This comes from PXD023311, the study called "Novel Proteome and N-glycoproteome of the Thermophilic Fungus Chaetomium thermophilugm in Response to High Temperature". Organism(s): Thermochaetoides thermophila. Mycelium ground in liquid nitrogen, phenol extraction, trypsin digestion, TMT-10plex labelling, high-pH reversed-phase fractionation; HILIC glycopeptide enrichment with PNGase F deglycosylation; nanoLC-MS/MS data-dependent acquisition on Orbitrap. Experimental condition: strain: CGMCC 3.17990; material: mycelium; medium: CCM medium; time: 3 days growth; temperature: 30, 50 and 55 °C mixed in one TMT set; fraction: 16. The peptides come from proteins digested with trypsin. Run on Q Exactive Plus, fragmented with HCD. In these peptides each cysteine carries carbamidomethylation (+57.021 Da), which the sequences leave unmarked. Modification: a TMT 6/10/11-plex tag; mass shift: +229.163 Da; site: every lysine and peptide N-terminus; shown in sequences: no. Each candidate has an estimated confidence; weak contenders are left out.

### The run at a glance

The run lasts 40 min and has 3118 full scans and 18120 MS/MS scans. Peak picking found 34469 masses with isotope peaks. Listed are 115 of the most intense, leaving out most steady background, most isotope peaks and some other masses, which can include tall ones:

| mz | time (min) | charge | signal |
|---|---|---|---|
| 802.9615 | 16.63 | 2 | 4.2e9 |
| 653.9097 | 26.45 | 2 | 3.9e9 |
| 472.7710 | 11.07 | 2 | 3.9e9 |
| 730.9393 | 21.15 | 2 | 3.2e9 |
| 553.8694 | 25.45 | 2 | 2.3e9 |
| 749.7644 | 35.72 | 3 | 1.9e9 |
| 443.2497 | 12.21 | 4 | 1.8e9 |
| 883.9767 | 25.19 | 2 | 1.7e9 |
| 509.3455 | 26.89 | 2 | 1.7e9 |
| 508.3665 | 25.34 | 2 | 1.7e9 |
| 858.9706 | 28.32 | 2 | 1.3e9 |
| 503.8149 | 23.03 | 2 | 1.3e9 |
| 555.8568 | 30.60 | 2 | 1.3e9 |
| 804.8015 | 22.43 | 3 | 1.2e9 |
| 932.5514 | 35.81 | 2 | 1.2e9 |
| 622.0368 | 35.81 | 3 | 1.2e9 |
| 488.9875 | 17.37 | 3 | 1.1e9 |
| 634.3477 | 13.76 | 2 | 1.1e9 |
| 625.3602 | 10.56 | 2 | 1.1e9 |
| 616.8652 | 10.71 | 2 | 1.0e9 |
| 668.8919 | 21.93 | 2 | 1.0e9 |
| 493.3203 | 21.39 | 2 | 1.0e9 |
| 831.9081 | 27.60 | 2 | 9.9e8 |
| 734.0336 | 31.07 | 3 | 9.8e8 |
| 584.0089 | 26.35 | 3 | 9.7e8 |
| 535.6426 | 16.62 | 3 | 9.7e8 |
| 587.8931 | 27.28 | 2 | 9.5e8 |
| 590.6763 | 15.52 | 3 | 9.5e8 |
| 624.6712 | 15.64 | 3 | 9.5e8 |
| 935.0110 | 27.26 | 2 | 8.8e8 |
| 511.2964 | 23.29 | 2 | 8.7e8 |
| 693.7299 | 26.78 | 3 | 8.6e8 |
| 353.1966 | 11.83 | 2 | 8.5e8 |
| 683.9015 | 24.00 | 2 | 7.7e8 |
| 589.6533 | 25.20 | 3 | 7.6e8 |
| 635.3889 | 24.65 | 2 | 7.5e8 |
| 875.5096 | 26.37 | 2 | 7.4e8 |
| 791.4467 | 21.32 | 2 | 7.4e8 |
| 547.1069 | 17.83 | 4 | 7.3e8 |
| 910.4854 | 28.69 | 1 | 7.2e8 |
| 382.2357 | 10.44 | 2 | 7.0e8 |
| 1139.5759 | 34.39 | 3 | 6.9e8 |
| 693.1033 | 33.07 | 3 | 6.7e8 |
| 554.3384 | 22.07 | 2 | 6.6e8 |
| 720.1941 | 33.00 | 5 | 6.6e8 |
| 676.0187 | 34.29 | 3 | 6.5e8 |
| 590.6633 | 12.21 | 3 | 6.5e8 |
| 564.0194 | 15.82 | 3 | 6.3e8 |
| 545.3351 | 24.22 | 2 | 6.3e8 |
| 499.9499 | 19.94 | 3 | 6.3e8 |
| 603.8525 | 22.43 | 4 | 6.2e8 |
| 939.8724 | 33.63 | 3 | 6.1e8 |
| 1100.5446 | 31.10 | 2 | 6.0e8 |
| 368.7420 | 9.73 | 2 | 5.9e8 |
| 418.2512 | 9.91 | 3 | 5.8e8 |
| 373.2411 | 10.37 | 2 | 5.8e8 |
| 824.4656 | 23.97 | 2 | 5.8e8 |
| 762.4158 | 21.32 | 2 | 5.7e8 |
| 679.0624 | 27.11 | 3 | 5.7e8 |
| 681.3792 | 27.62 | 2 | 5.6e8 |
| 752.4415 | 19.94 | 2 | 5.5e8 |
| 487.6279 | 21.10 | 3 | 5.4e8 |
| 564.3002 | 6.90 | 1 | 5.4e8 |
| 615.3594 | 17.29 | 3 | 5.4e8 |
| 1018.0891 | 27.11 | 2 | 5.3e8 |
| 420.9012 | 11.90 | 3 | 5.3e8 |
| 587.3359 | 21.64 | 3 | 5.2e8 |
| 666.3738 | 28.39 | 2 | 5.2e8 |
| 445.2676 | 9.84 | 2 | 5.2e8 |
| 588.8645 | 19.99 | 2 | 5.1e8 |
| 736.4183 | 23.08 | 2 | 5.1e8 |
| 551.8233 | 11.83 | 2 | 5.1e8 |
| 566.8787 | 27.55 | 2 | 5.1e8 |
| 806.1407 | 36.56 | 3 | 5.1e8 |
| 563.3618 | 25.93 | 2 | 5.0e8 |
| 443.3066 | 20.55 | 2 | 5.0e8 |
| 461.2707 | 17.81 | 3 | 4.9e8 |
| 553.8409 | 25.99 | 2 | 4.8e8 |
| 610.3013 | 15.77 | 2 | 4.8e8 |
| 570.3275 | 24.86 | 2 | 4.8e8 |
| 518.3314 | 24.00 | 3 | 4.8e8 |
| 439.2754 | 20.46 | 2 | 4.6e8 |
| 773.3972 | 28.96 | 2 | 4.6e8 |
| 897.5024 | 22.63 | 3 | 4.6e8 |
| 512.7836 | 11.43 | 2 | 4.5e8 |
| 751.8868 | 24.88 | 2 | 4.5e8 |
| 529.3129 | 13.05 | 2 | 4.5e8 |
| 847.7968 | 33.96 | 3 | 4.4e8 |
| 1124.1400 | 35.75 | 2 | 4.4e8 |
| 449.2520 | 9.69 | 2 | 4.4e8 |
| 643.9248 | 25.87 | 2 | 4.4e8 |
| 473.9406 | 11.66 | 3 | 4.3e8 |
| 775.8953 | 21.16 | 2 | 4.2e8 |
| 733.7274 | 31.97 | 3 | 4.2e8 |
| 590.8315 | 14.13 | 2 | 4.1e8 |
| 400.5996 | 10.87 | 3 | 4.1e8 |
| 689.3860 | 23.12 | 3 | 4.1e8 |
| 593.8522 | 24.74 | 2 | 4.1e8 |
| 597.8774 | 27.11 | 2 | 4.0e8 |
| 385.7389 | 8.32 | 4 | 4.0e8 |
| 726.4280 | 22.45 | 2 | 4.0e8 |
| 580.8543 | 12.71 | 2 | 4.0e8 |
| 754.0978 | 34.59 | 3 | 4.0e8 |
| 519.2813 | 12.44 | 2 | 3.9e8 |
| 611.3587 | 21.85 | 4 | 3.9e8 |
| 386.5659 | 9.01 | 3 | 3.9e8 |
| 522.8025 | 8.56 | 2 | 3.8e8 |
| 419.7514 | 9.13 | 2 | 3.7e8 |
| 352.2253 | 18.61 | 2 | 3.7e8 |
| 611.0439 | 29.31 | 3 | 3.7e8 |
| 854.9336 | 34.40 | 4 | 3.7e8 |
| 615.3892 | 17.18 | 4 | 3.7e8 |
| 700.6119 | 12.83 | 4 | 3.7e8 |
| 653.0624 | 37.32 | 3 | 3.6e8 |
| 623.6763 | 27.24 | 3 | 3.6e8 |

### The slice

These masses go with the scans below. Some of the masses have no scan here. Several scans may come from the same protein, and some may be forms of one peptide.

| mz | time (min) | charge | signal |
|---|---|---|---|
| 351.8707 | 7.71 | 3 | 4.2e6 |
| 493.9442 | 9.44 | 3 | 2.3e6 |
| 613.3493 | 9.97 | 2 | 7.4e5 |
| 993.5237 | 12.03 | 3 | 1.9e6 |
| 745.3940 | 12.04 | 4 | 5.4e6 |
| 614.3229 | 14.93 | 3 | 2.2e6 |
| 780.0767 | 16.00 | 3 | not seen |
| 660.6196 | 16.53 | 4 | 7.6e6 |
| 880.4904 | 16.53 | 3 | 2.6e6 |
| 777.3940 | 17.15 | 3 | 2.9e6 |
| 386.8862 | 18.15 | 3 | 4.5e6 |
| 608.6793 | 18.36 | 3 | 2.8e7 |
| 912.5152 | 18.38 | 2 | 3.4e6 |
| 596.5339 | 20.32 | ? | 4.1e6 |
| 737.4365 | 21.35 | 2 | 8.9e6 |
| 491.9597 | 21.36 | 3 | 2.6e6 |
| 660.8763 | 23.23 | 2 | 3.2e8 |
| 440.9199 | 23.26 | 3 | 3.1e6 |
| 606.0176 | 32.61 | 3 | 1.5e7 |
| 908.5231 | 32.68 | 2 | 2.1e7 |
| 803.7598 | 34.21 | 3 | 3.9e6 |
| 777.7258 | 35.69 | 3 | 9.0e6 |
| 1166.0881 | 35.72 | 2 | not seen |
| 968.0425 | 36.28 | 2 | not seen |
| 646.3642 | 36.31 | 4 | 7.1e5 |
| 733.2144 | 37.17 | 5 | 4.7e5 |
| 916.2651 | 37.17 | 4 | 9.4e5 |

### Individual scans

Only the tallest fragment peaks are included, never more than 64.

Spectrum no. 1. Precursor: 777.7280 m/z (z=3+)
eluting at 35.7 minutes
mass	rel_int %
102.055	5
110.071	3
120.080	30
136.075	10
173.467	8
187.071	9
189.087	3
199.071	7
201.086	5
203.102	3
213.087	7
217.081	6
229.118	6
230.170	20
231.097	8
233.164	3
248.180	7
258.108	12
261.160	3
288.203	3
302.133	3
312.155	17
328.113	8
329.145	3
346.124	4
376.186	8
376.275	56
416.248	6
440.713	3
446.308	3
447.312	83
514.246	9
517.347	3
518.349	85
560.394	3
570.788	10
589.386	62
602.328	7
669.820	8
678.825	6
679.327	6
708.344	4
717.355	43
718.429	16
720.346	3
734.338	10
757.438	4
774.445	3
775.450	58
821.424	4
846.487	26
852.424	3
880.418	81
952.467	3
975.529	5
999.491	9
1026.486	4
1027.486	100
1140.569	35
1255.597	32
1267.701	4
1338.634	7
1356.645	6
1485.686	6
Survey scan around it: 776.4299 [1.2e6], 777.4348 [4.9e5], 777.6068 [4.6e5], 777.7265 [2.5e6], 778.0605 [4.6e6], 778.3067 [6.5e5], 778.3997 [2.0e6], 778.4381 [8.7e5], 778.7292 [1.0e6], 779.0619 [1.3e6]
Peak assignments:
* 1027.486 = b5
* 518.349 = y3
* 447.312 = y2
* 880.418 = b4
* 589.386 = y4
* 775.450 = y6
* 376.275 = y1
* 717.355 = b3
* 1140.569 = b6
* 1255.597 = b7
* 120.080 = immonium F
* 846.487 = y7
* 230.170 = cleaved tag
* 718.429 = y5
* 258.108 = int. EAG
* 136.075 = immonium Y
* 187.071 = int. GE
* 999.491 = a5
* 231.097 = int. TE
* 376.186 = int. FLD
* 328.113 = int. DTE-H2O
* 199.071 = int. DT-H2O
* 213.087 = int. TE-H2O
* 1338.634 = b8-H2O
* 602.328 = b2
* 416.248 = b1
* 217.081 = int. DT
* 229.118 = int. LD
* 1485.686 = b9
* 1356.645 = b8
* 975.529 = y8
* 102.055 = immonium E
* 201.086 = int. EA
* 757.438 = y6-H2O
* 346.124 = int. DTE
* 852.424 = a4
* 329.145 = int. AGEA
* 233.164 = int. FL-CO
* 189.087 = int. DT-CO
* 261.160 = int. FL
* 203.102 = int. TE-CO
* 302.133 = int. TEA
Proposed peptides:
  WWDYFLDTEAGEAAAK [high, 99%]

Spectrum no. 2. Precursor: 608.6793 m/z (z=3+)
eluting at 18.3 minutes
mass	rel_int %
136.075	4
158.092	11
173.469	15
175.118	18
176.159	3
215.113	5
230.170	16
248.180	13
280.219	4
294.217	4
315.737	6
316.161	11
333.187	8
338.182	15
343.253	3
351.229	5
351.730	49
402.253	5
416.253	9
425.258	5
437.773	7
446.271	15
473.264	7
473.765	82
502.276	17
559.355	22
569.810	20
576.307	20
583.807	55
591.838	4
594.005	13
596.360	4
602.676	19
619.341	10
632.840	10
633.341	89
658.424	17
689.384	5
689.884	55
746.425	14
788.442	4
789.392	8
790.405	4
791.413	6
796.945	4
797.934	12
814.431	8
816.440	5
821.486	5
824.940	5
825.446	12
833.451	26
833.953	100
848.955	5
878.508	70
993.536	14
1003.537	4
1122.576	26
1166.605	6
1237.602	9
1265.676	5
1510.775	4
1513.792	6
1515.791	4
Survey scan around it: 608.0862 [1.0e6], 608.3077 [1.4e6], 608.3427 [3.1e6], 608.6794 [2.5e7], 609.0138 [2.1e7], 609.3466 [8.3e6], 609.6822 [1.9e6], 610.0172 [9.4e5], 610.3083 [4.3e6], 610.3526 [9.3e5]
Peak assignments:
* 633.341 = b7++
* 473.765 = b4++
* 878.508 = y8
* 583.807 = b6++
* 689.884 = b8++
* 351.730 = b2++
* 1122.576 = y10
* 559.355 = y5
* 602.676 = precursor-H2O+++
* 175.118 = y1
* 658.424 = y6
* 502.276 = b5++
* 230.170 = cleaved tag
* 446.271 = y4
* 746.425 = b9++
* 993.536 = y9
* 158.092 = y1-NH3
* 316.161 = y3-NH3
* 416.253 = b3++
* 1237.602 = y11
* 333.187 = y3
* 1166.605 = b6
* 1265.676 = b7
* 821.486 = y7
* 215.113 = y2-NH3
* 294.217 = b1++
* 788.442 = b10-NH3++
* 796.945 = b10++
* 136.075 = immonium Y
* 1003.537 = b5
Proposed peptides:
  KDEDGYVIITGR [high, 99%]

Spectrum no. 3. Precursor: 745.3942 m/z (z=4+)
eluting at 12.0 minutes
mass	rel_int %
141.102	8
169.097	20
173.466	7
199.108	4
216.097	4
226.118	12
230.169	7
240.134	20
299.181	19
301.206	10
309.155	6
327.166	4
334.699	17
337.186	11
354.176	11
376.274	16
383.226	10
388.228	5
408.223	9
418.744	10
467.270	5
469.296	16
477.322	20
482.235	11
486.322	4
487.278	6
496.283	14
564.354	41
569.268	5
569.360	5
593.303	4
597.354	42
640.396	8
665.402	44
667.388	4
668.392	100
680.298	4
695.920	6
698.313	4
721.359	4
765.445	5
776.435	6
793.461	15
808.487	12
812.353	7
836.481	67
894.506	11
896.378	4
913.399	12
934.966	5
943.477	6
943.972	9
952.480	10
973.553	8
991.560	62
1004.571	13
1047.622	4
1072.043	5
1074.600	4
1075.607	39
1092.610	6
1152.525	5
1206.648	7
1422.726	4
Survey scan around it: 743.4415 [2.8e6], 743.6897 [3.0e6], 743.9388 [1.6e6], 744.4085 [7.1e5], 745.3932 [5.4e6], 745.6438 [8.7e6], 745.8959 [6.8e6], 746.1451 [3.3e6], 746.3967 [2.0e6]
Peak assignments:
* 668.392 = b5
* 836.481 = b7
* 991.560 = y7
* 665.402 = y4
* 597.354 = b4
* 564.354 = y3
* 1075.607 = b10
* 169.097 = int. PA
* 477.322 = y2
* 240.134 = int. APA
* 376.274 = y1
* 469.296 = b3
* 793.461 = y5
* 496.283 = y7++
* 1004.571 = b9
* 226.118 = int. PQ
* 808.487 = a7
* 482.235 = int. PQQQ
* 354.176 = int. PQQ
* 894.506 = y6
* 337.186 = int. APAP
* 301.206 = b1
* 952.480 = y15++
* 943.972 = y15-NH3++
* 408.223 = int. PAPAA
* 640.396 = a5
* 141.102 = int. PA-CO
* 973.553 = y7-H2O
* 1206.648 = y9
* 230.169 = cleaved tag
* 1092.610 = y8
* 943.477 = y15-H2O++
* 487.278 = y7-H2O++
* 309.155 = int. PTQ-H2O
* 776.435 = y5-NH3
* 1072.043 = y18++
* 569.360 = a4
* 388.228 = y5-H2O++
* 765.445 = b6
* 569.268 = int. PQQQS
* 1422.726 = y11
* 327.166 = int. PTQ
* 698.313 = int. PQQQSE
* 1074.600 = y8-H2O
* 199.108 = int. TP
* 216.097 = int. QS
* 593.303 = int. PAAPQQ
Proposed peptides:
  APAQAPAPAAPQQQSENTPTQTSTK [high, 99%]

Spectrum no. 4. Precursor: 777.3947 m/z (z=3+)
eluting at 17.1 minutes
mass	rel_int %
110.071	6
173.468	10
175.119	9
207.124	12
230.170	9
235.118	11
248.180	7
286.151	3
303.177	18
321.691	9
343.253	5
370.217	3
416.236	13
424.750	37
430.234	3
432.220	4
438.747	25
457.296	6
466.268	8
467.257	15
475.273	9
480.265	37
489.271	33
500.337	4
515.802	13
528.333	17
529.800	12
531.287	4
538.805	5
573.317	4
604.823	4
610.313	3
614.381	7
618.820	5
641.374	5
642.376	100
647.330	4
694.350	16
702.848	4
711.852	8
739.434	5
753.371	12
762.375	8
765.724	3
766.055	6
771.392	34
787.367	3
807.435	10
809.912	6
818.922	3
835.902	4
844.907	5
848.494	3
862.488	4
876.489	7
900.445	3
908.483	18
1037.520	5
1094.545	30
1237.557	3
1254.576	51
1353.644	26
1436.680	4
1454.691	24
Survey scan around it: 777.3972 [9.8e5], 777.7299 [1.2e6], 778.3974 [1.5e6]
Peak assignments:
* 642.376 = b4
* 1254.576 = y10
* 480.265 = b7-H2O++
* 771.392 = precursor-H2O+++
* 489.271 = b7++
* 1094.545 = y9
* 1353.644 = y11
* 438.747 = b6++
* 1454.691 = y12
* 303.177 = y2
* 908.483 = y7
* 528.333 = b3
* 694.350 = y5
* 753.371 = b12-H2O++
* 207.124 = int. PH-CO
* 529.800 = b8-H2O++
* 235.118 = int. PH
* 807.435 = y6
* 230.170 = cleaved tag
* 175.119 = y1
* 762.375 = b12++
* 711.852 = b11++
* 876.489 = b6
* 614.381 = a4
* 110.071 = immonium H
* 457.296 = b2
* 809.912 = b13-H2O++
* 538.805 = b8++
* 618.820 = b9++
* 1037.520 = y8
* 343.253 = b1
* 844.907 = y14++
* 739.434 = b5
* 835.902 = y14-H2O++
* 531.287 = y4
* 432.220 = y3
* 1436.680 = y12-H2O
* 647.330 = b10++
* 702.848 = b11-H2O++
* 500.337 = a3
* 818.922 = b13++
* 430.234 = b6-NH3++
* 286.151 = y2-NH3
* 787.367 = y13-H2O++
* 848.494 = a6
* 900.445 = b14++
* 610.313 = b9-NH3++
* 1237.557 = y10-NH3
Proposed peptides:
  INANPHTVCGETIYVEQR [high, 99%]

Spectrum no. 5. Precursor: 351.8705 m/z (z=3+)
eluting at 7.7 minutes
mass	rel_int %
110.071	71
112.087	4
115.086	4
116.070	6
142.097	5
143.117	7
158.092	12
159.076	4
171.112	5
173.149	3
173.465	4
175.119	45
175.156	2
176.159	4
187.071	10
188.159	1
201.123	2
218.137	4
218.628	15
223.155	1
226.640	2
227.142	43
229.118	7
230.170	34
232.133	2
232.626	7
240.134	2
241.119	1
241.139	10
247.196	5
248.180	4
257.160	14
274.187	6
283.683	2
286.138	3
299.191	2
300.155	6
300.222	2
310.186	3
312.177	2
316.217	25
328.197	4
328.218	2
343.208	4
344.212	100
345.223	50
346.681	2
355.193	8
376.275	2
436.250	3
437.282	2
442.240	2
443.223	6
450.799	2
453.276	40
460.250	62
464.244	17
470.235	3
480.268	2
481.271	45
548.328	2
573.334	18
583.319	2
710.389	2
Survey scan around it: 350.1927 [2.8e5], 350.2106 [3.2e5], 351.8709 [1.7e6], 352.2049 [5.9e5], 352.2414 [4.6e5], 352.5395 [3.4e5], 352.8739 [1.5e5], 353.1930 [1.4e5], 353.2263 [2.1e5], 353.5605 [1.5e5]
Peak assignments:
* 344.212 = b1
* 110.071 = immonium H
* 460.250 = y4
* 345.223 = y3
* 481.271 = b2
* 175.119 = y1
* 453.276 = a2
* 230.170 = cleaved tag
* 316.217 = a1
* 573.334 = y5
* 464.244 = b2-NH3
* 257.160 = y2-NH3
* 158.092 = y1-NH3
* 187.071 = int. N(deam)A
* 241.139 = b2++
* 355.193 = b4++
* 232.626 = b2-NH3++
* 143.117 = int. AV-CO
* 229.118 = int. LN(deam)
* 443.223 = y4-NH3
* 274.187 = y2
* 300.155 = int. LN(deam)A
* 171.112 = int. AV
* 328.197 = y3-NH3
* 159.076 = int. N(deam)A-CO
* 112.087 = immonium R-NH3
* 286.138 = int. N(deam)AV
* 442.240 = y4-H2O
* 346.681 = b4-NH3++
* 710.389 = y6
* 232.133 = b2-H2O++
* 201.123 = int. LN(deam)-CO
Proposed peptides:
  NHLN(deam)AVR [high, 99%]

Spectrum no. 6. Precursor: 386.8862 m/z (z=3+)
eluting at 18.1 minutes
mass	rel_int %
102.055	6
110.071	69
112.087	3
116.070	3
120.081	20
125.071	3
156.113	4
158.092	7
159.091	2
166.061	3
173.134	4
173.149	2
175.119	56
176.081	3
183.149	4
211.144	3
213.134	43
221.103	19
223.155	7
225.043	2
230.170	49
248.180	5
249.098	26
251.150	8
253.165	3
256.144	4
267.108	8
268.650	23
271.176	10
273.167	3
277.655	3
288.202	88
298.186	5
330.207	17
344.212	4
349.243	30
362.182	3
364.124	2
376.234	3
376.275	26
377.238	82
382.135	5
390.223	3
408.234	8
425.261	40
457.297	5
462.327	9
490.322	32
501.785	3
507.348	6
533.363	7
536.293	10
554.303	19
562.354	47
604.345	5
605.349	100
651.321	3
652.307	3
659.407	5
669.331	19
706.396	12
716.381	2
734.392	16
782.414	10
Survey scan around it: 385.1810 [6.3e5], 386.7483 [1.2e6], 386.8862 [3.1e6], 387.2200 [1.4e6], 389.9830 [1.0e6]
Peak assignments:
* 605.349 = b3
* 288.202 = y2
* 377.238 = b1
* 110.071 = immonium H
* 175.119 = y1
* 230.170 = cleaved tag
* 213.134 = y3++
* 425.261 = y3
* 490.322 = b2
* 349.243 = a1
* 249.098 = int. EH-H2O
* 268.650 = y4-H2O++
* 120.081 = immonium F
* 554.303 = y4
* 669.331 = y5
* 734.392 = b4
* 706.396 = a4
* 536.293 = y4-H2O
* 782.414 = y6
* 271.176 = y2-NH3
* 462.327 = a2
* 251.150 = int. HL
* 267.108 = int. EH
* 408.234 = y3-NH3
* 223.155 = int. HL-CO
* 158.092 = y1-NH3
* 102.055 = immonium E
* 382.135 = int. DEH
* 277.655 = y4++
* 112.087 = immonium R-NH3
* 651.321 = y5-H2O
* 652.307 = y5-NH3
* 716.381 = b4-H2O
* 364.124 = int. DEH-H2O
Proposed peptides:
  FLDEHLR [high, 99%]

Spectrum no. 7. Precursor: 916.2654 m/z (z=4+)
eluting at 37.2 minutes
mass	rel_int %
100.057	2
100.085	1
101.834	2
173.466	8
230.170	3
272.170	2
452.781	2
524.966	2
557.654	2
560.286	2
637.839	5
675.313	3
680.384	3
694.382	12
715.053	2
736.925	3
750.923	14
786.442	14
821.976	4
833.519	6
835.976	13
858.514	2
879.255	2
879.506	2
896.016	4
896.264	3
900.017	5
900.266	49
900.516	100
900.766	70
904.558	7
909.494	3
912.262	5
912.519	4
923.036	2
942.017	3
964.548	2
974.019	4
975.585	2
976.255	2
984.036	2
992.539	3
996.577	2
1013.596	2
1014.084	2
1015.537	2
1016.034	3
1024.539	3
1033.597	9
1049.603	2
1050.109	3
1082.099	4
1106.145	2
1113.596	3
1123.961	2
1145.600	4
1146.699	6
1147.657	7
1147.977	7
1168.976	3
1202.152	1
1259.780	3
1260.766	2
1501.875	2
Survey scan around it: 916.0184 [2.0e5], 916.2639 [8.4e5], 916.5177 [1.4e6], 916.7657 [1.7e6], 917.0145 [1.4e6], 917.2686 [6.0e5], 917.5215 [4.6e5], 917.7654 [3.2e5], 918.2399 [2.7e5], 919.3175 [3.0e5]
Peak assignments:
* 900.516 = precursor-CH4SO++++ iso1
* 900.766 = precursor-CH4SO++++ iso2
* 900.266 = precursor-CH4SO++++
* 750.923 = b10++
* 786.442 = b11++
* 835.976 = b12++
* 694.382 = b9++
* 1033.597 = y7
* 904.558 = y6
* 833.519 = y5
* 637.839 = b8++
* 1145.600 = b17++
* 974.019 = b14++
* 230.170 = cleaved tag
* 1016.034 = b15-NH3++
* 1024.539 = b15++
* 909.494 = b13++
* 675.313 = b5
* 1015.537 = b6-NH3
* 996.577 = y22+++
* 560.286 = b4
* 272.170 = y2
* 858.514 = y13++
* 452.781 = y6++
* 923.036 = y14++
* 1202.152 = b18++
Proposed peptides:
  GASDDKNQLIAVM(ox)ETIELLLEAGFKPR [high, 99%]

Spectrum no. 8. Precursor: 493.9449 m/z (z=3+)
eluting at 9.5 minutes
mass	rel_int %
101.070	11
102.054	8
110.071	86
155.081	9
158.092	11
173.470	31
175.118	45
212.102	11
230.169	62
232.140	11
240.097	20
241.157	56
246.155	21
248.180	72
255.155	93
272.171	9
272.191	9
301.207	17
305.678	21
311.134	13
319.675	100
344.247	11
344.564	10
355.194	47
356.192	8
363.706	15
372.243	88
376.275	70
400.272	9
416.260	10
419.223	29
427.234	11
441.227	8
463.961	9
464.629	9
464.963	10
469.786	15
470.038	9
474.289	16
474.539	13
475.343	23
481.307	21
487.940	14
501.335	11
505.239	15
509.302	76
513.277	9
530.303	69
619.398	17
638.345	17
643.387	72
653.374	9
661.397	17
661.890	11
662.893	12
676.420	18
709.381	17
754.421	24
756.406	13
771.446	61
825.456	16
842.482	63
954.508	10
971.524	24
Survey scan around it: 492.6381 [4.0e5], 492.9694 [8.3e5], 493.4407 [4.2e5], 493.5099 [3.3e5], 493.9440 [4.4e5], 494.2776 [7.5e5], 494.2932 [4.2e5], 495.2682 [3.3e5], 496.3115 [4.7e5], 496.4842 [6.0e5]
Peak assignments:
* 319.675 = b4++
* 255.155 = b3++
* 372.243 = b2
* 110.071 = immonium H
* 509.302 = b3
* 643.387 = y5
* 530.303 = y4
* 842.482 = y7
* 230.169 = cleaved tag
* 771.446 = y6
* 355.194 = b5++
* 175.118 = y1
* 419.223 = b6++
* 754.421 = y6-NH3
* 971.524 = y8
* 481.307 = a3
* 709.381 = b5
* 638.345 = b4
* 301.207 = b1
* 825.456 = y7-NH3
* 487.940 = precursor-H2O+++
* 158.092 = y1-NH3
* 344.247 = a2
* 101.070 = immonium Q
* 416.260 = y3
* 513.277 = y4-NH3
* 356.192 = int. QIN
* 102.054 = immonium E
Proposed peptides:
  AAHEAQINQIR [high, 99%]

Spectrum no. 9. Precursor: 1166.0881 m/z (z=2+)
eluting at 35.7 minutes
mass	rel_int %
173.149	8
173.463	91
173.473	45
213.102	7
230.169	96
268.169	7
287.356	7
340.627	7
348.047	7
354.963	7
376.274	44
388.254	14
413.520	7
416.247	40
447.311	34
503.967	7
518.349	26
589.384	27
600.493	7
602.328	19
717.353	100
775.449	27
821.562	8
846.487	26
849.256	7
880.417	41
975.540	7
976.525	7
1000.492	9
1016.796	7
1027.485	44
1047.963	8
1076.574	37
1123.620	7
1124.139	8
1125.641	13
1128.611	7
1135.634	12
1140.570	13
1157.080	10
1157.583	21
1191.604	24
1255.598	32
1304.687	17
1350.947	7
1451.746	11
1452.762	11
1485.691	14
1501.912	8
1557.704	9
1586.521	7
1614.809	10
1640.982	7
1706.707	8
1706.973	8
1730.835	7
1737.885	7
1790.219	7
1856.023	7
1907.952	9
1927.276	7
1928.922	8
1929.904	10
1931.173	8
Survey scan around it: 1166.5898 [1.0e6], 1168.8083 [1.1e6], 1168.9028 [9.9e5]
Same neutral mass as scan 1, at another charge and at about the same time. The peaks in common include scan 1's b7, b9, y1, y2, y3, y4, y6 and y7.
Peak assignments:
* 717.353 = b3
* 230.169 = cleaved tag
* 376.274 = y1
* 1027.485 = b5
* 880.417 = b4
* 416.247 = b1
* 1076.574 = y9
* 447.311 = y2
* 1255.598 = b7
* 589.384 = y4
* 775.449 = y6
* 846.487 = y7
* 518.349 = y3
* 1191.604 = y10
* 1157.583 = precursor-H2O++ iso1
* 602.328 = b2
* 1304.687 = y11
* 388.254 = a1
* 1485.691 = b9
* 1140.570 = b6
* 1451.746 = y12
* 1614.809 = y13
* 1157.080 = precursor-H2O++
Proposed peptides:
  WWDYFLDTEAGEAAAK [high, 99%]

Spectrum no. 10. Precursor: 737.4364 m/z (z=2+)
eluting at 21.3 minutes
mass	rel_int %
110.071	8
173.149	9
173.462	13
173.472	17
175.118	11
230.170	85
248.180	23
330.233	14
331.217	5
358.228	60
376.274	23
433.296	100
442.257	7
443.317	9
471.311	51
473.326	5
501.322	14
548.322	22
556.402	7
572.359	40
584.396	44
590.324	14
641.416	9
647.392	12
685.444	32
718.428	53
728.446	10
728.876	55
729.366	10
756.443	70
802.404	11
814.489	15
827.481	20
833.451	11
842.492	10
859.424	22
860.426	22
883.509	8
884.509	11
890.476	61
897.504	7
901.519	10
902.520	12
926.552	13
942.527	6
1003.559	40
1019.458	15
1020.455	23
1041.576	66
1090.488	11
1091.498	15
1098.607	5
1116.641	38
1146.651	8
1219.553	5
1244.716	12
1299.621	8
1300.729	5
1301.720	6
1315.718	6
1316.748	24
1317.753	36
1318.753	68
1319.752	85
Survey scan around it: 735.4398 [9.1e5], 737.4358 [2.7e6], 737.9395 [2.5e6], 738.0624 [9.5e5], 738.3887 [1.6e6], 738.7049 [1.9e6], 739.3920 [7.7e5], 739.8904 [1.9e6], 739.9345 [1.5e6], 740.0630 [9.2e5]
Peak assignments:
* 433.296 = y2
* 230.170 = cleaved tag
* 756.443 = b5
* 1041.576 = b8
* 890.476 = y7
* 358.228 = b1
* 718.428 = y5
* 471.311 = b2
* 584.396 = b3
* 1003.559 = y8
* 1116.641 = y9
* 376.274 = y1
* 548.322 = y3
* 827.481 = b6
* 330.233 = a1
* 926.552 = b7
* 647.392 = y4
* 833.451 = y6
* 728.446 = a5
* 641.416 = b4
* 443.317 = a2
* 556.402 = a3
Proposed peptides:
  QLLGDAVDGK [high, 99%]

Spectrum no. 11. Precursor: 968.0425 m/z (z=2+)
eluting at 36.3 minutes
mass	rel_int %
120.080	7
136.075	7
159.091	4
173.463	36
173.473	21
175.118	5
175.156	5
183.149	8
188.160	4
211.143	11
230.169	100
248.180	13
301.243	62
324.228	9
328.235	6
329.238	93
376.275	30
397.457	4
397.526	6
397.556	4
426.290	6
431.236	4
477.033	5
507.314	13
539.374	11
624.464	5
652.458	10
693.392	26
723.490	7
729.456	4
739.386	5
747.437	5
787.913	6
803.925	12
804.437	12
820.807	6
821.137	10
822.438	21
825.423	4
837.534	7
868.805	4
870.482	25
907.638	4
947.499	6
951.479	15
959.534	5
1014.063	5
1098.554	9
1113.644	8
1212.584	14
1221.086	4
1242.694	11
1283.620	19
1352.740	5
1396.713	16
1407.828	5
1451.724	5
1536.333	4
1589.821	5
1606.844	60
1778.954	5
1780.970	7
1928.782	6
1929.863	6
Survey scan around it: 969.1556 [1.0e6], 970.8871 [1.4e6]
Peak assignments:
* 230.169 = cleaved tag
* 329.238 = b1
* 301.243 = a1
* 1606.844 = y11
* 376.275 = y1
* 693.392 = y3
* 822.438 = y4
* 1283.620 = y8
* 1396.713 = y9
* 951.479 = y5
* 1212.584 = y7
* 507.314 = y2
* 803.925 = y11++
* 1242.694 = b9
* 539.374 = b3
* 211.143 = int. PI
* 652.458 = b4
* 324.228 = int. PIL
* 1098.554 = y6
* 183.149 = int. PI-CO
* 1113.644 = b8
* 120.080 = immonium F
* 723.490 = b5
* 837.534 = b6
* 426.290 = b2
* 959.534 = precursor-NH3++
* 624.464 = a4
* 1589.821 = y11-NH3
* 159.091 = immonium W
Proposed peptides:
  VPILANFEEWMK [high, 99%]

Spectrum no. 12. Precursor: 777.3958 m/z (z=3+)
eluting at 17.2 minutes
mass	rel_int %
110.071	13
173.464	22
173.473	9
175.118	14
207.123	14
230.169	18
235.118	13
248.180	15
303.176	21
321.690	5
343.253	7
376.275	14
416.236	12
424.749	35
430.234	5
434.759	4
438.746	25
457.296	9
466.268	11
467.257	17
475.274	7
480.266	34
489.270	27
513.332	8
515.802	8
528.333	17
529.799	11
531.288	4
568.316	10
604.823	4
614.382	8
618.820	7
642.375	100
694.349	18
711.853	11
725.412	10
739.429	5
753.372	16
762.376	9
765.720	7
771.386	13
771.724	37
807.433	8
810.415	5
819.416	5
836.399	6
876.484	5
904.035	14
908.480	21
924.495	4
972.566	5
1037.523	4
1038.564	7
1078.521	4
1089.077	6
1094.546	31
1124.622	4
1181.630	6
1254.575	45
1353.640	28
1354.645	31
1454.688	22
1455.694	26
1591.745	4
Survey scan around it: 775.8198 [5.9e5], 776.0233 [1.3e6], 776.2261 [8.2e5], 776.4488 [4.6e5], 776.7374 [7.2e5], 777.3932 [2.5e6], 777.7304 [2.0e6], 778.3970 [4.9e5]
Same precursor as scan 4 and at about the same time. Shared peaks include that scan's y5, y6, y7, y8, y9, y10, y11 and y12.
Peak assignments:
* 642.375 = b4
* 1254.575 = y10
* 771.724 = precursor-NH3+++
* 480.266 = b7-H2O++
* 1354.645 = y11 iso1
* 1094.546 = y9
* 1353.640 = y11
* 489.270 = b7++
* 1455.694 = y12 iso1
* 438.746 = b6++
* 1454.688 = y12
* 908.480 = y7
* 303.176 = y2
* 230.169 = cleaved tag
* 694.349 = y5
* 528.333 = b3
* 753.372 = b12-H2O++
* 175.118 = y1
* 207.123 = int. PH-CO
* 110.071 = immonium H
* 235.118 = int. PH
* 771.386 = precursor-H2O+++
* 529.799 = b8-H2O++
* 711.853 = b11++
* 457.296 = b2
* 762.376 = b12++
* 614.382 = a4
* 807.433 = y6
* 343.253 = b1
* 618.820 = b9++
* 876.484 = b6
* 739.429 = b5
* 430.234 = b6-NH3++
* 531.288 = y4
* 1037.523 = y8
* 1591.745 = y13
Proposed peptides:
  INANPHTVCGETIYVEQR [high, 99%]

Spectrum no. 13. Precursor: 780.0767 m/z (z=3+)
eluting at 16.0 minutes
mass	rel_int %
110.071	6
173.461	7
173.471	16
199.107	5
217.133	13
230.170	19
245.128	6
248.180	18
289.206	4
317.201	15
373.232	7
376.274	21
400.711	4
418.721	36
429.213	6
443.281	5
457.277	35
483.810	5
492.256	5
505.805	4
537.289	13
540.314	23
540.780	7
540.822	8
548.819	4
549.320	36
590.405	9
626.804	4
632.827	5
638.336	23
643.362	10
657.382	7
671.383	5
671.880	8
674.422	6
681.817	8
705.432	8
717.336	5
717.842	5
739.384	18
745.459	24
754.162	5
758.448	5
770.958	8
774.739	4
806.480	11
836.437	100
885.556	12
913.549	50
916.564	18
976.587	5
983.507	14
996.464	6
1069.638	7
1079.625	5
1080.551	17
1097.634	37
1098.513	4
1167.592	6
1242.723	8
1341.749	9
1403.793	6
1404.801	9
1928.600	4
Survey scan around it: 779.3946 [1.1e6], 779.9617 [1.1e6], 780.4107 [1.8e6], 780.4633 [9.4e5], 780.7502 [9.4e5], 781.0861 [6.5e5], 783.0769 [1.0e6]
Peak assignments:
* 376.274 = y1
* 230.170 = cleaved tag
* 806.480 = y5
* 590.405 = y3
* 681.817 = b9++
* 671.880 = y10++
* 705.432 = y4
* 110.071 = immonium H
* 996.464 = b6
* 976.587 = y7
* 717.842 = b10++ iso1
* 717.336 = b10++
Proposed peptides:
  YDCSIQTHQAVTN(deam)TLK [medium, 75%]
  something unlisted [very low, 25%]

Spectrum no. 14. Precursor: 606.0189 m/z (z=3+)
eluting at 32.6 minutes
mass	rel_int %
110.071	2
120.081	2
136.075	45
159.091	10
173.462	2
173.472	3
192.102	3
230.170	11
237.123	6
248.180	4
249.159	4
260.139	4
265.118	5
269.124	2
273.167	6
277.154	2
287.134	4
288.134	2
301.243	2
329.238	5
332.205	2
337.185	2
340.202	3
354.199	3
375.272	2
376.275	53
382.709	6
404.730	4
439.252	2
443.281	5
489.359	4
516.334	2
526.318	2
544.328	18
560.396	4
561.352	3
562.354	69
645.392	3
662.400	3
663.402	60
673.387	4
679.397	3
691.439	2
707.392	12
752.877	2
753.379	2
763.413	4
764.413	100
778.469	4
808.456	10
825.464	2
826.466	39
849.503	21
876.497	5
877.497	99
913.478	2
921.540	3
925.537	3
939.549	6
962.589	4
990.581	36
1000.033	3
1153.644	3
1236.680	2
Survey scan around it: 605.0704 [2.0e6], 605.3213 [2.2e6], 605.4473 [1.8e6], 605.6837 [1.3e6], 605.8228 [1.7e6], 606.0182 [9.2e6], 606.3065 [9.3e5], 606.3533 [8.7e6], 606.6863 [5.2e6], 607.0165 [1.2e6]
Peak assignments:
* 764.413 = b5
* 877.497 = b6
* 562.354 = y2
* 663.402 = y3
* 376.275 = y1
* 136.075 = immonium Y
* 826.466 = y4
* 990.581 = b7
* 849.503 = a6
* 544.328 = b3
* 707.392 = b4
* 230.170 = cleaved tag
* 159.091 = immonium W
* 808.456 = y4-H2O
* 237.123 = int. TY-CO
* 273.167 = y2-NH3++
* 939.549 = y5
* 329.238 = b1
* 443.281 = b2
* 265.118 = int. TY
* 404.730 = y4-H2O++
* 260.139 = int. TW-CO
* 962.589 = a7
* 249.159 = int. LY-CO
* 921.540 = y5-H2O
* 1153.644 = b8
* 679.397 = a4
* 645.392 = y3-H2O
* 516.334 = a3
* 332.205 = y3++
* 1236.680 = b9-H2O
* 288.134 = int. TW
* 526.318 = b3-H2O
* 277.154 = int. LY
* 301.243 = a1
Proposed peptides:
  VNTYGLLYTWK [high, 99%]

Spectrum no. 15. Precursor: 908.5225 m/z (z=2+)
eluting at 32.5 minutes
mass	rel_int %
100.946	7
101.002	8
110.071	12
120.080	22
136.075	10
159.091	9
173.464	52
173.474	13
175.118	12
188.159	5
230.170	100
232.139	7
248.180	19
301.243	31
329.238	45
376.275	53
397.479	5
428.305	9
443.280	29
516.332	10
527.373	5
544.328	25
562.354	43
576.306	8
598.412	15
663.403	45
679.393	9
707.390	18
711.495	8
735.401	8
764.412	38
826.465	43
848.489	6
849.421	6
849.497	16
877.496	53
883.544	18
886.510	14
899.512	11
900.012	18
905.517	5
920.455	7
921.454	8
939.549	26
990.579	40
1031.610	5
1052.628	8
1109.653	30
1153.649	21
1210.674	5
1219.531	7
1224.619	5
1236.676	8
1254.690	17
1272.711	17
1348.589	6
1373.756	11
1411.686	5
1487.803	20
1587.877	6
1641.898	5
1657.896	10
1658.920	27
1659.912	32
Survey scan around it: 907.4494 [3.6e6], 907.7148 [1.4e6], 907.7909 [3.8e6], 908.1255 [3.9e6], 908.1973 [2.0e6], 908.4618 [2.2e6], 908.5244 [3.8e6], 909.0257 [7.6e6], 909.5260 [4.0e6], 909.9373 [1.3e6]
The same neutral mass as scan 14, in a different charge state and at about the same time. The peaks in common include that scan's b6, b7, b8, y1, y2, y3, y4 and y5.
Peak assignments:
* 230.170 = cleaved tag
* 877.496 = b6
* 376.275 = y1
* 329.238 = b1
* 663.403 = y3
* 562.354 = y2
* 826.465 = y4
* 990.579 = b7
* 764.412 = b5
* 301.243 = a1
* 1109.653 = y7
* 443.280 = b2
* 939.549 = y5
* 544.328 = b3
* 1153.649 = b8
* 1487.803 = y10
* 900.012 = precursor-NH3++
* 707.390 = b4
* 1254.690 = b9
* 1272.711 = y8
* 849.497 = a6
* 1373.756 = y9
* 899.512 = precursor-H2O++
* 516.332 = a3
* 136.075 = immonium Y
* 679.393 = a4
* 159.091 = immonium W
* 1052.628 = y6
* 735.401 = y10-H2O++
* 1236.676 = b9-H2O
Proposed peptides:
  VNTYGLLYTWK [high, 99%]

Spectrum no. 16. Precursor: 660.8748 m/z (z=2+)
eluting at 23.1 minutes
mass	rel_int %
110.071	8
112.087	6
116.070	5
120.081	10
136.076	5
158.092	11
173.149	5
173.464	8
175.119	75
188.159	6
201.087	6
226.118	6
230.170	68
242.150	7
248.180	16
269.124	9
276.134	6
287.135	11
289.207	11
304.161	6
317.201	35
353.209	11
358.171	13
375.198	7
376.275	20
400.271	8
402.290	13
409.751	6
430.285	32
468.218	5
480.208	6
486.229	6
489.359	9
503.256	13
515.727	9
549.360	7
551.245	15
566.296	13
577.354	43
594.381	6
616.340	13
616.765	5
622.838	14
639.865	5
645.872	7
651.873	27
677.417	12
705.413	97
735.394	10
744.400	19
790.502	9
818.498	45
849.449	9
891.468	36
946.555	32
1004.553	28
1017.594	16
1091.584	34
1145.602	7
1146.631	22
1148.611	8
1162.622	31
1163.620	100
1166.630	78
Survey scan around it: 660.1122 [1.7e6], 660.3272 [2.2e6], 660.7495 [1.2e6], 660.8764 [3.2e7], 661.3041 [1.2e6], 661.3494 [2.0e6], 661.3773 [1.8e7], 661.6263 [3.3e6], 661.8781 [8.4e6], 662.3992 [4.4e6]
Peak assignments:
* 705.413 = b4
* 175.119 = y1
* 230.170 = cleaved tag
* 818.498 = b5
* 577.354 = b3
* 891.468 = y7
* 317.201 = b1
* 430.285 = b2
* 946.555 = b6
* 1004.553 = y8
* 651.873 = precursor-H2O++
* 1146.631 = b8
* 744.400 = y6
* 1017.594 = b7
* 503.256 = y4
* 402.290 = a2
* 616.340 = y5
* 358.171 = y3-NH3
* 677.417 = a4
* 289.207 = a1
* 158.092 = y1-NH3
* 287.135 = y2-NH3
* 120.081 = immonium F
* 790.502 = a5
* 549.360 = a3
* 375.198 = y3
* 242.150 = int. QI
* 276.134 = int. FQ
* 486.229 = y4-NH3
* 112.087 = immonium R-NH3
* 201.087 = int. AE
* 304.161 = y2
Proposed peptides:
  SLFQIQAER [high, 99%]

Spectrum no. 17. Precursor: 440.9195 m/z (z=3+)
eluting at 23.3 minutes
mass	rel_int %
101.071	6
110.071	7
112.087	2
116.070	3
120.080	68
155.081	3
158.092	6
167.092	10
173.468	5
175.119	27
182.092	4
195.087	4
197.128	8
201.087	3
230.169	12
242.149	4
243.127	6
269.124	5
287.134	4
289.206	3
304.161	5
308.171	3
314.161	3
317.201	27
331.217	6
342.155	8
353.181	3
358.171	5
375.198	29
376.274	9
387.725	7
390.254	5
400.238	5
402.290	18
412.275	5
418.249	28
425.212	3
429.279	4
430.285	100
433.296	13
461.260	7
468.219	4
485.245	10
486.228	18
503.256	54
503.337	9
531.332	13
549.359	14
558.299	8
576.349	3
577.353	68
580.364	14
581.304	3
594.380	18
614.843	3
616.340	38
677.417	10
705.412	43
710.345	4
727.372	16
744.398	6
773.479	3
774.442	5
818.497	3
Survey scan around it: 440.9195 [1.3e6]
Same neutral mass as scan 16, at another charge and at about the same time. Recurring here: that scan's b4, b5, y1, y2, y3, y4, y5 and y6.
Peak assignments:
* 430.285 = b2
* 577.353 = b3
* 120.080 = immonium F
* 503.256 = y4
* 705.412 = b4
* 616.340 = y5
* 375.198 = y3
* 317.201 = b1
* 175.119 = y1
* 402.290 = a2
* 486.228 = y4-NH3
* 727.372 = y6-NH3
* 549.359 = a3
* 230.169 = cleaved tag
* 677.417 = a4
* 485.245 = y4-H2O
* 243.127 = y4-H2O++
* 158.092 = y1-NH3
* 744.398 = y6
* 101.071 = immonium Q
* 304.161 = y2
* 358.171 = y3-NH3
* 412.275 = b2-H2O
* 242.149 = int. QI
* 287.134 = y2-NH3
* 201.087 = int. AE
* 289.206 = a1
* 818.497 = b5
* 112.087 = immonium R-NH3
Proposed peptides:
  SLFQIQAER [high, 99%]

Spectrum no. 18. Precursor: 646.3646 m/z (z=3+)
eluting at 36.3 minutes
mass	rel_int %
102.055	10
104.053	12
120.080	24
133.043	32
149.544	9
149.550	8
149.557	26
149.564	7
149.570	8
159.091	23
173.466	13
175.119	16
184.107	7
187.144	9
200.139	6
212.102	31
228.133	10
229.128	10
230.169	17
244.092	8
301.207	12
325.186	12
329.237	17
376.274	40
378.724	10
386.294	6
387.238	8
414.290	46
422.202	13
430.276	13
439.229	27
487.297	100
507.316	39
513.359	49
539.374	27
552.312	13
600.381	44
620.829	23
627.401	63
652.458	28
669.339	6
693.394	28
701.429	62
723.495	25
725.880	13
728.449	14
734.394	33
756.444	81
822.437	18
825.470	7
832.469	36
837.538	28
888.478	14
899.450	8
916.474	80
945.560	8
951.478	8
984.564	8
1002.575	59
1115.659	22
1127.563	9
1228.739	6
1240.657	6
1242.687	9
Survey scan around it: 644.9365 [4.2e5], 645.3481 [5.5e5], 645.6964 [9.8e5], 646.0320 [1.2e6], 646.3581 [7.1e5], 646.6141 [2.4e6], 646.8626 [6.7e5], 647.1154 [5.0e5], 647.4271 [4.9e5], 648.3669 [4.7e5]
Peak assignments:
* 376.274 = y1
* 507.316 = y2
* 693.394 = y3
* 837.538 = b6
* 652.458 = b4
* 539.374 = b3
* 723.495 = b5
* 120.080 = immonium F
* 159.091 = immonium W
* 822.437 = y4
* 230.169 = cleaved tag
* 329.237 = b1
* 104.053 = immonium M
* 102.055 = immonium E
* 1242.687 = b9
* 951.478 = y5
Proposed peptides:
  VPILANFEEWMK as its M+2 isotope [high, 99%]

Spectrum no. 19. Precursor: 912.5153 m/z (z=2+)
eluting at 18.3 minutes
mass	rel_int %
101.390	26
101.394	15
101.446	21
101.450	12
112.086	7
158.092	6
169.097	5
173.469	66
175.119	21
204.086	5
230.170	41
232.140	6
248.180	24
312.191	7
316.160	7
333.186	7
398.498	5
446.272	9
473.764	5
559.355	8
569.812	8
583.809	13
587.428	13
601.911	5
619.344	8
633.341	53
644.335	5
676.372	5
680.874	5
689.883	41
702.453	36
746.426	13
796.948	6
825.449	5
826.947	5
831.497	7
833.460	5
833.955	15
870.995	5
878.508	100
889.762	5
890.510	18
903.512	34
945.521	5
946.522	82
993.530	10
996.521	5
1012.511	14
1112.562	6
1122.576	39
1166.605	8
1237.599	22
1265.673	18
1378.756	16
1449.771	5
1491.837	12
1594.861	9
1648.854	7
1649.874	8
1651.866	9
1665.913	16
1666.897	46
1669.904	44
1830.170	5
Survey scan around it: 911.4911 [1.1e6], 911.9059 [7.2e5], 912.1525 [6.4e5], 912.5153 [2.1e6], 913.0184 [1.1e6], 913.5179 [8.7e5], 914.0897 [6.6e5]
The same neutral mass as scan 2, in a different charge state and at about the same time. Recurring here: that scan's y1, y3, y4, y5, y8, y9, y10 and y11.
Peak assignments:
* 878.508 = y8
* 946.522 = b4
* 633.341 = b7++
* 689.883 = b8++
* 230.170 = cleaved tag
* 1122.576 = y10
* 702.453 = b2
* 903.512 = precursor-H2O++
* 1237.599 = y11
* 175.119 = y1
* 1265.673 = b7
* 1378.756 = b8
* 583.809 = b6++
* 746.426 = b9++
* 587.428 = b1
* 1491.837 = b9
* 993.530 = y9
* 446.272 = y4
* 559.355 = y5
* 1166.605 = b6
* 333.186 = y3
* 112.086 = immonium R-NH3
* 831.497 = b3
* 316.160 = y3-NH3
* 796.948 = b10++
* 158.092 = y1-NH3
* 232.140 = y2
* 680.874 = b8-H2O++
Proposed peptides:
  KDEDGYVIITGR [high, 99%]

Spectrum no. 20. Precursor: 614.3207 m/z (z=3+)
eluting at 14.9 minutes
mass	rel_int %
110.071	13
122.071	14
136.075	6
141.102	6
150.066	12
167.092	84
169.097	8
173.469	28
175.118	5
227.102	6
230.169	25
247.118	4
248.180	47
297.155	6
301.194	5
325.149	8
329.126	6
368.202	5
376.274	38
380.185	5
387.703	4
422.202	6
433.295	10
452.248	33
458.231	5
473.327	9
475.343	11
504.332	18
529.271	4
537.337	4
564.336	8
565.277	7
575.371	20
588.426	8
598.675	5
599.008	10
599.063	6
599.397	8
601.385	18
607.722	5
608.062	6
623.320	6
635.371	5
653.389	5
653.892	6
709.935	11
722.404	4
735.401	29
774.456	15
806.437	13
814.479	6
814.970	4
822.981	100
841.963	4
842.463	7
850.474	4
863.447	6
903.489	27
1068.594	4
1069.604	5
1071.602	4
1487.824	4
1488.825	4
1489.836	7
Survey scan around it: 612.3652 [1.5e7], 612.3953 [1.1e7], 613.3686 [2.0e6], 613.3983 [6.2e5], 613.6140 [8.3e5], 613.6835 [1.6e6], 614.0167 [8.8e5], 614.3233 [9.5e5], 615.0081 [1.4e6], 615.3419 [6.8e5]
Peak assignments:
* 376.274 = y1
* 230.169 = cleaved tag
* 433.295 = y2
* 564.336 = y3
* 863.447 = b6
* 635.371 = y4
* 722.404 = y5
Proposed peptides:
  LTNM(ox)SAQQSAMGK [fairly high, 90%]

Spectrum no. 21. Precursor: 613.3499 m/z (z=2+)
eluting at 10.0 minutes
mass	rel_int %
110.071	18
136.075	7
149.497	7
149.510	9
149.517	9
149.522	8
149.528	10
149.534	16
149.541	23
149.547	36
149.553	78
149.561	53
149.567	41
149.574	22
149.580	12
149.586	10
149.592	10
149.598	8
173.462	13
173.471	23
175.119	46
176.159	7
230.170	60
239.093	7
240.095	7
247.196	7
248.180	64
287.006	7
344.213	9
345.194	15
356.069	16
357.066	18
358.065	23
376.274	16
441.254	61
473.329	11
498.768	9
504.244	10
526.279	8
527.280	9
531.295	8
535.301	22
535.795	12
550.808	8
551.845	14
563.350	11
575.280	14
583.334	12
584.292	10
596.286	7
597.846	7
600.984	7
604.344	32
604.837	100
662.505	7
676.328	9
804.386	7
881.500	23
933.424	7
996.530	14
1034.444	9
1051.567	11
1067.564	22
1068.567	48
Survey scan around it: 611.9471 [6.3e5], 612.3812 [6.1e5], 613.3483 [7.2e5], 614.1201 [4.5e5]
Peak assignments: no ion series assigned
Proposed peptides: not identified

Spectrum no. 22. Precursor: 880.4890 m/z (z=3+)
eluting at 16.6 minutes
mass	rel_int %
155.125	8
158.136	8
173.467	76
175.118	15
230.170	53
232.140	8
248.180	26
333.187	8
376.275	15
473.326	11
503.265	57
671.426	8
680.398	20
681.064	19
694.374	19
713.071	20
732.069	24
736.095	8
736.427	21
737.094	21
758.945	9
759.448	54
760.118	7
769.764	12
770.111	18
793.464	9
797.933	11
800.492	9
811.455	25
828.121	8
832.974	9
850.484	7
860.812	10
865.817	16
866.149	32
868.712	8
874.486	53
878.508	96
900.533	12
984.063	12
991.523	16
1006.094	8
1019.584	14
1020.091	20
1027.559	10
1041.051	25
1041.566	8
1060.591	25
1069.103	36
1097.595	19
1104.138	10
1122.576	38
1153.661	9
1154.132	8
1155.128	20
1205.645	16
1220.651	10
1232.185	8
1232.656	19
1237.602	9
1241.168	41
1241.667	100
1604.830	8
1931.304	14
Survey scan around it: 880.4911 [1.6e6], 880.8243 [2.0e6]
Compared with scan 2, the neutral mass is about 815.43 Da heavier. Shared peaks include scan 2's y1, y3, y8, y10 and y11. Shifted by that mass, divided by the ion's charge: scan 2's b2++ to 759.448 (b8++ here), b6++ to 991.523 (b12++ here), b7++ to 1041.051 (b13++ here), b8++ to 1097.595 (b14++ here), b9++ to 1154.132 (b15++ here).
Peak assignments:
* 878.508 = y8
* 503.265 = b3
* 759.448 = b8++
* 230.170 = cleaved tag
* 874.486 = precursor-H2O+++
* 1122.576 = y10
* 1069.103 = y15++
* 1060.591 = y15-NH3++
* 1041.051 = b13++
* 713.071 = y15+++
* 1155.128 = y17++
* 1097.595 = b14++
* 991.523 = b12++
* 175.118 = y1
* 797.933 = y12++
* 1237.602 = y11
* 333.187 = y3
* 1154.132 = b15++
* 232.140 = y2
Proposed peptides:
  TGDQGKKDEDGYVIITGR [high, 99%]

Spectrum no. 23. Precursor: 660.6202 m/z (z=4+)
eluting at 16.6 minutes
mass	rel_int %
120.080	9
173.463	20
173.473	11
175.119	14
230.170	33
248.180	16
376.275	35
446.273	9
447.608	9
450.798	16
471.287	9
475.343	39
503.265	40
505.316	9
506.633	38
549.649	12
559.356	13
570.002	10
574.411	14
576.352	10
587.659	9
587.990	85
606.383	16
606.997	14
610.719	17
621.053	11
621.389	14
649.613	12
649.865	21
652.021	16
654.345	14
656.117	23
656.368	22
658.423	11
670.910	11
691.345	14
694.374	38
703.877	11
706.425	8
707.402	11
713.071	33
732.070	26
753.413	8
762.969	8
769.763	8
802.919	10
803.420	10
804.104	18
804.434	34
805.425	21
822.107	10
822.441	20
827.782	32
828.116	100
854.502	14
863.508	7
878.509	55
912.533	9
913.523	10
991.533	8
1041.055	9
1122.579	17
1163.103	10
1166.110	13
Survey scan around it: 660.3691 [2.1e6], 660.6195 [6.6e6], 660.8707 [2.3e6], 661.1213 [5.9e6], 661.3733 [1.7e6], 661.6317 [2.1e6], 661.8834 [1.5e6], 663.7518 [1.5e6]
The same neutral mass as scan 22, at another charge and at about the same time. Shared peaks include scan 22's b3, b12++, b13++, y1, y8, y10 and y15+++.
Peak assignments:
* 587.990 = b10+++
* 878.509 = y8
* 503.265 = b3
* 506.633 = b8+++
* 694.374 = b13+++
* 230.170 = cleaved tag
* 713.071 = y15+++
* 732.070 = b14+++
* 656.117 = precursor-H2O++++
* 656.368 = precursor-NH3++++
* 1122.579 = y10
* 175.119 = y1
* 606.997 = b11+++
* 559.356 = y5
* 549.649 = b9+++
* 658.423 = y6
* 1041.055 = b13++
* 446.273 = y4
* 769.763 = b15+++
* 991.533 = b12++
Proposed peptides:
  TGDQGKKDEDGYVIITGR [high, 99%]

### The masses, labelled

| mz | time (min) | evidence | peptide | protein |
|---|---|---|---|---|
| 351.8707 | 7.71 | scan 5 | NHLN(deam)AVR | Peptidase M20 dimerisation domain-containing protein (G0S4V5) |
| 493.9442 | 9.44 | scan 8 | AAHEAQINQIR | Condensin complex subunit 2 (G0SBJ6) |
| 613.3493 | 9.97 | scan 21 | unknown | - |
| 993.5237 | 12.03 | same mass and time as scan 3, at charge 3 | APAQAPAPAAPQQQSENTPTQTSTK | Uncharacterized protein (G0S697) |
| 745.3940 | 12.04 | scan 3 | APAQAPAPAAPQQQSENTPTQTSTK | Uncharacterized protein (G0S697) |
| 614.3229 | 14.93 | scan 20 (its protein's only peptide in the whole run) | LTNM(ox)SAQQSAMGK | Enoyl-CoA hydratase domain-containing protein 3, mitochondrial (G0SC26) (rests on one peptide) |
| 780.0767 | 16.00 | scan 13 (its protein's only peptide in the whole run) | YDCSIQTHQAVTN(deam)TLK (uncertain) | Small ribosomal subunit protein bS6m (G0SFU9), if the peptide is right (rests on one peptide) |
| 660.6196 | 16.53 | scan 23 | TGDQGKKDEDGYVIITGR | Coenzyme A synthetase-like protein (G0SEG5) |
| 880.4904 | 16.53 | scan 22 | TGDQGKKDEDGYVIITGR | Coenzyme A synthetase-like protein (G0SEG5) |
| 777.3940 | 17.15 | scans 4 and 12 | INANPHTVCGETIYVEQR | Uncharacterized protein (G0S697) |
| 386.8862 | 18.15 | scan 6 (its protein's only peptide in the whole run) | FLDEHLR | Protein-serine/threonine kinase (G0S3P1) (rests on one peptide) |
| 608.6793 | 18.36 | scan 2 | KDEDGYVIITGR | Coenzyme A synthetase-like protein (G0SEG5) |
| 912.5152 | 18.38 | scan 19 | KDEDGYVIITGR | Coenzyme A synthetase-like protein (G0SEG5) |
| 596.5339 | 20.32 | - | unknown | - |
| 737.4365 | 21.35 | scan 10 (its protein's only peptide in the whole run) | QLLGDAVDGK | CDC50 (rests on one peptide) |
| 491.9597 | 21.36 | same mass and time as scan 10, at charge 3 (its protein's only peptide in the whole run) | QLLGDAVDGK | CDC50 (rests on one peptide) |
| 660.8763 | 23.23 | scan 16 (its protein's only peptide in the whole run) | SLFQIQAER | UDP-N-acetylglucosamine diphosphorylase (G0SCW5) (rests on one peptide) |
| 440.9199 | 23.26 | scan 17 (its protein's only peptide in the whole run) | SLFQIQAER | UDP-N-acetylglucosamine diphosphorylase (G0SCW5) (rests on one peptide) |
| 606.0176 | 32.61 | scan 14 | VNTYGLLYTWK | Peptidase M20 dimerisation domain-containing protein (G0S4V5) |
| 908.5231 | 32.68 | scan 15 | VNTYGLLYTWK | Peptidase M20 dimerisation domain-containing protein (G0S4V5) |
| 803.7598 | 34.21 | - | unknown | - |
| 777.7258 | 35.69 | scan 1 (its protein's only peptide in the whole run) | WWDYFLDTEAGEAAAK | Fatty acid hydroxylase domain-containing protein (G0S586) (rests on one peptide) |
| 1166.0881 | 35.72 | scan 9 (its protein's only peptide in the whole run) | WWDYFLDTEAGEAAAK | Fatty acid hydroxylase domain-containing protein (G0S586) (rests on one peptide) |
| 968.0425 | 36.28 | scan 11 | VPILANFEEWMK | Condensin complex subunit 2 (G0SBJ6) |
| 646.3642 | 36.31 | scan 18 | VPILANFEEWMK as its M+2 isotope | Condensin complex subunit 2 (G0SBJ6) |
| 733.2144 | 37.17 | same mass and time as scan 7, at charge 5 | GASDDKNQLIAVM(ox)ETIELLLEAGFKPR | Peptidase M20 dimerisation domain-containing protein (G0S4V5) |
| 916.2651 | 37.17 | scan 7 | GASDDKNQLIAVM(ox)ETIELLLEAGFKPR | Peptidase M20 dimerisation domain-containing protein (G0S4V5) |

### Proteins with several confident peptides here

- Scans 2, 19, 22 and 23: 2 peptides of Coenzyme A synthetase-like protein (CTHT_0063670, G0SEG5, Chaetomium thermophilum). These scans cover residues 387-404 of its 514 residues.
- Scans 3, 4 and 12: 2 peptides of Uncharacterized protein (CTHT_0025970, G0S697, Chaetomium thermophilum). These scans cover residues 346-370 and 452-469 of its 530 residues.
- Scans 5, 7, 14 and 15: 3 peptides of Peptidase M20 dimerisation domain-containing protein (CTHT_0031810, G0S4V5, Chaetomium thermophilum). These scans cover residues 156-166, 212-238 and 569-575 of its 589 residues.
- Scans 8, 11 and 18: 2 peptides of Condensin complex subunit 2 (CTHT_0053810, G0SBJ6, Chaetomium thermophilum). These scans cover residues 48-58 and 120-131 of its 898 residues.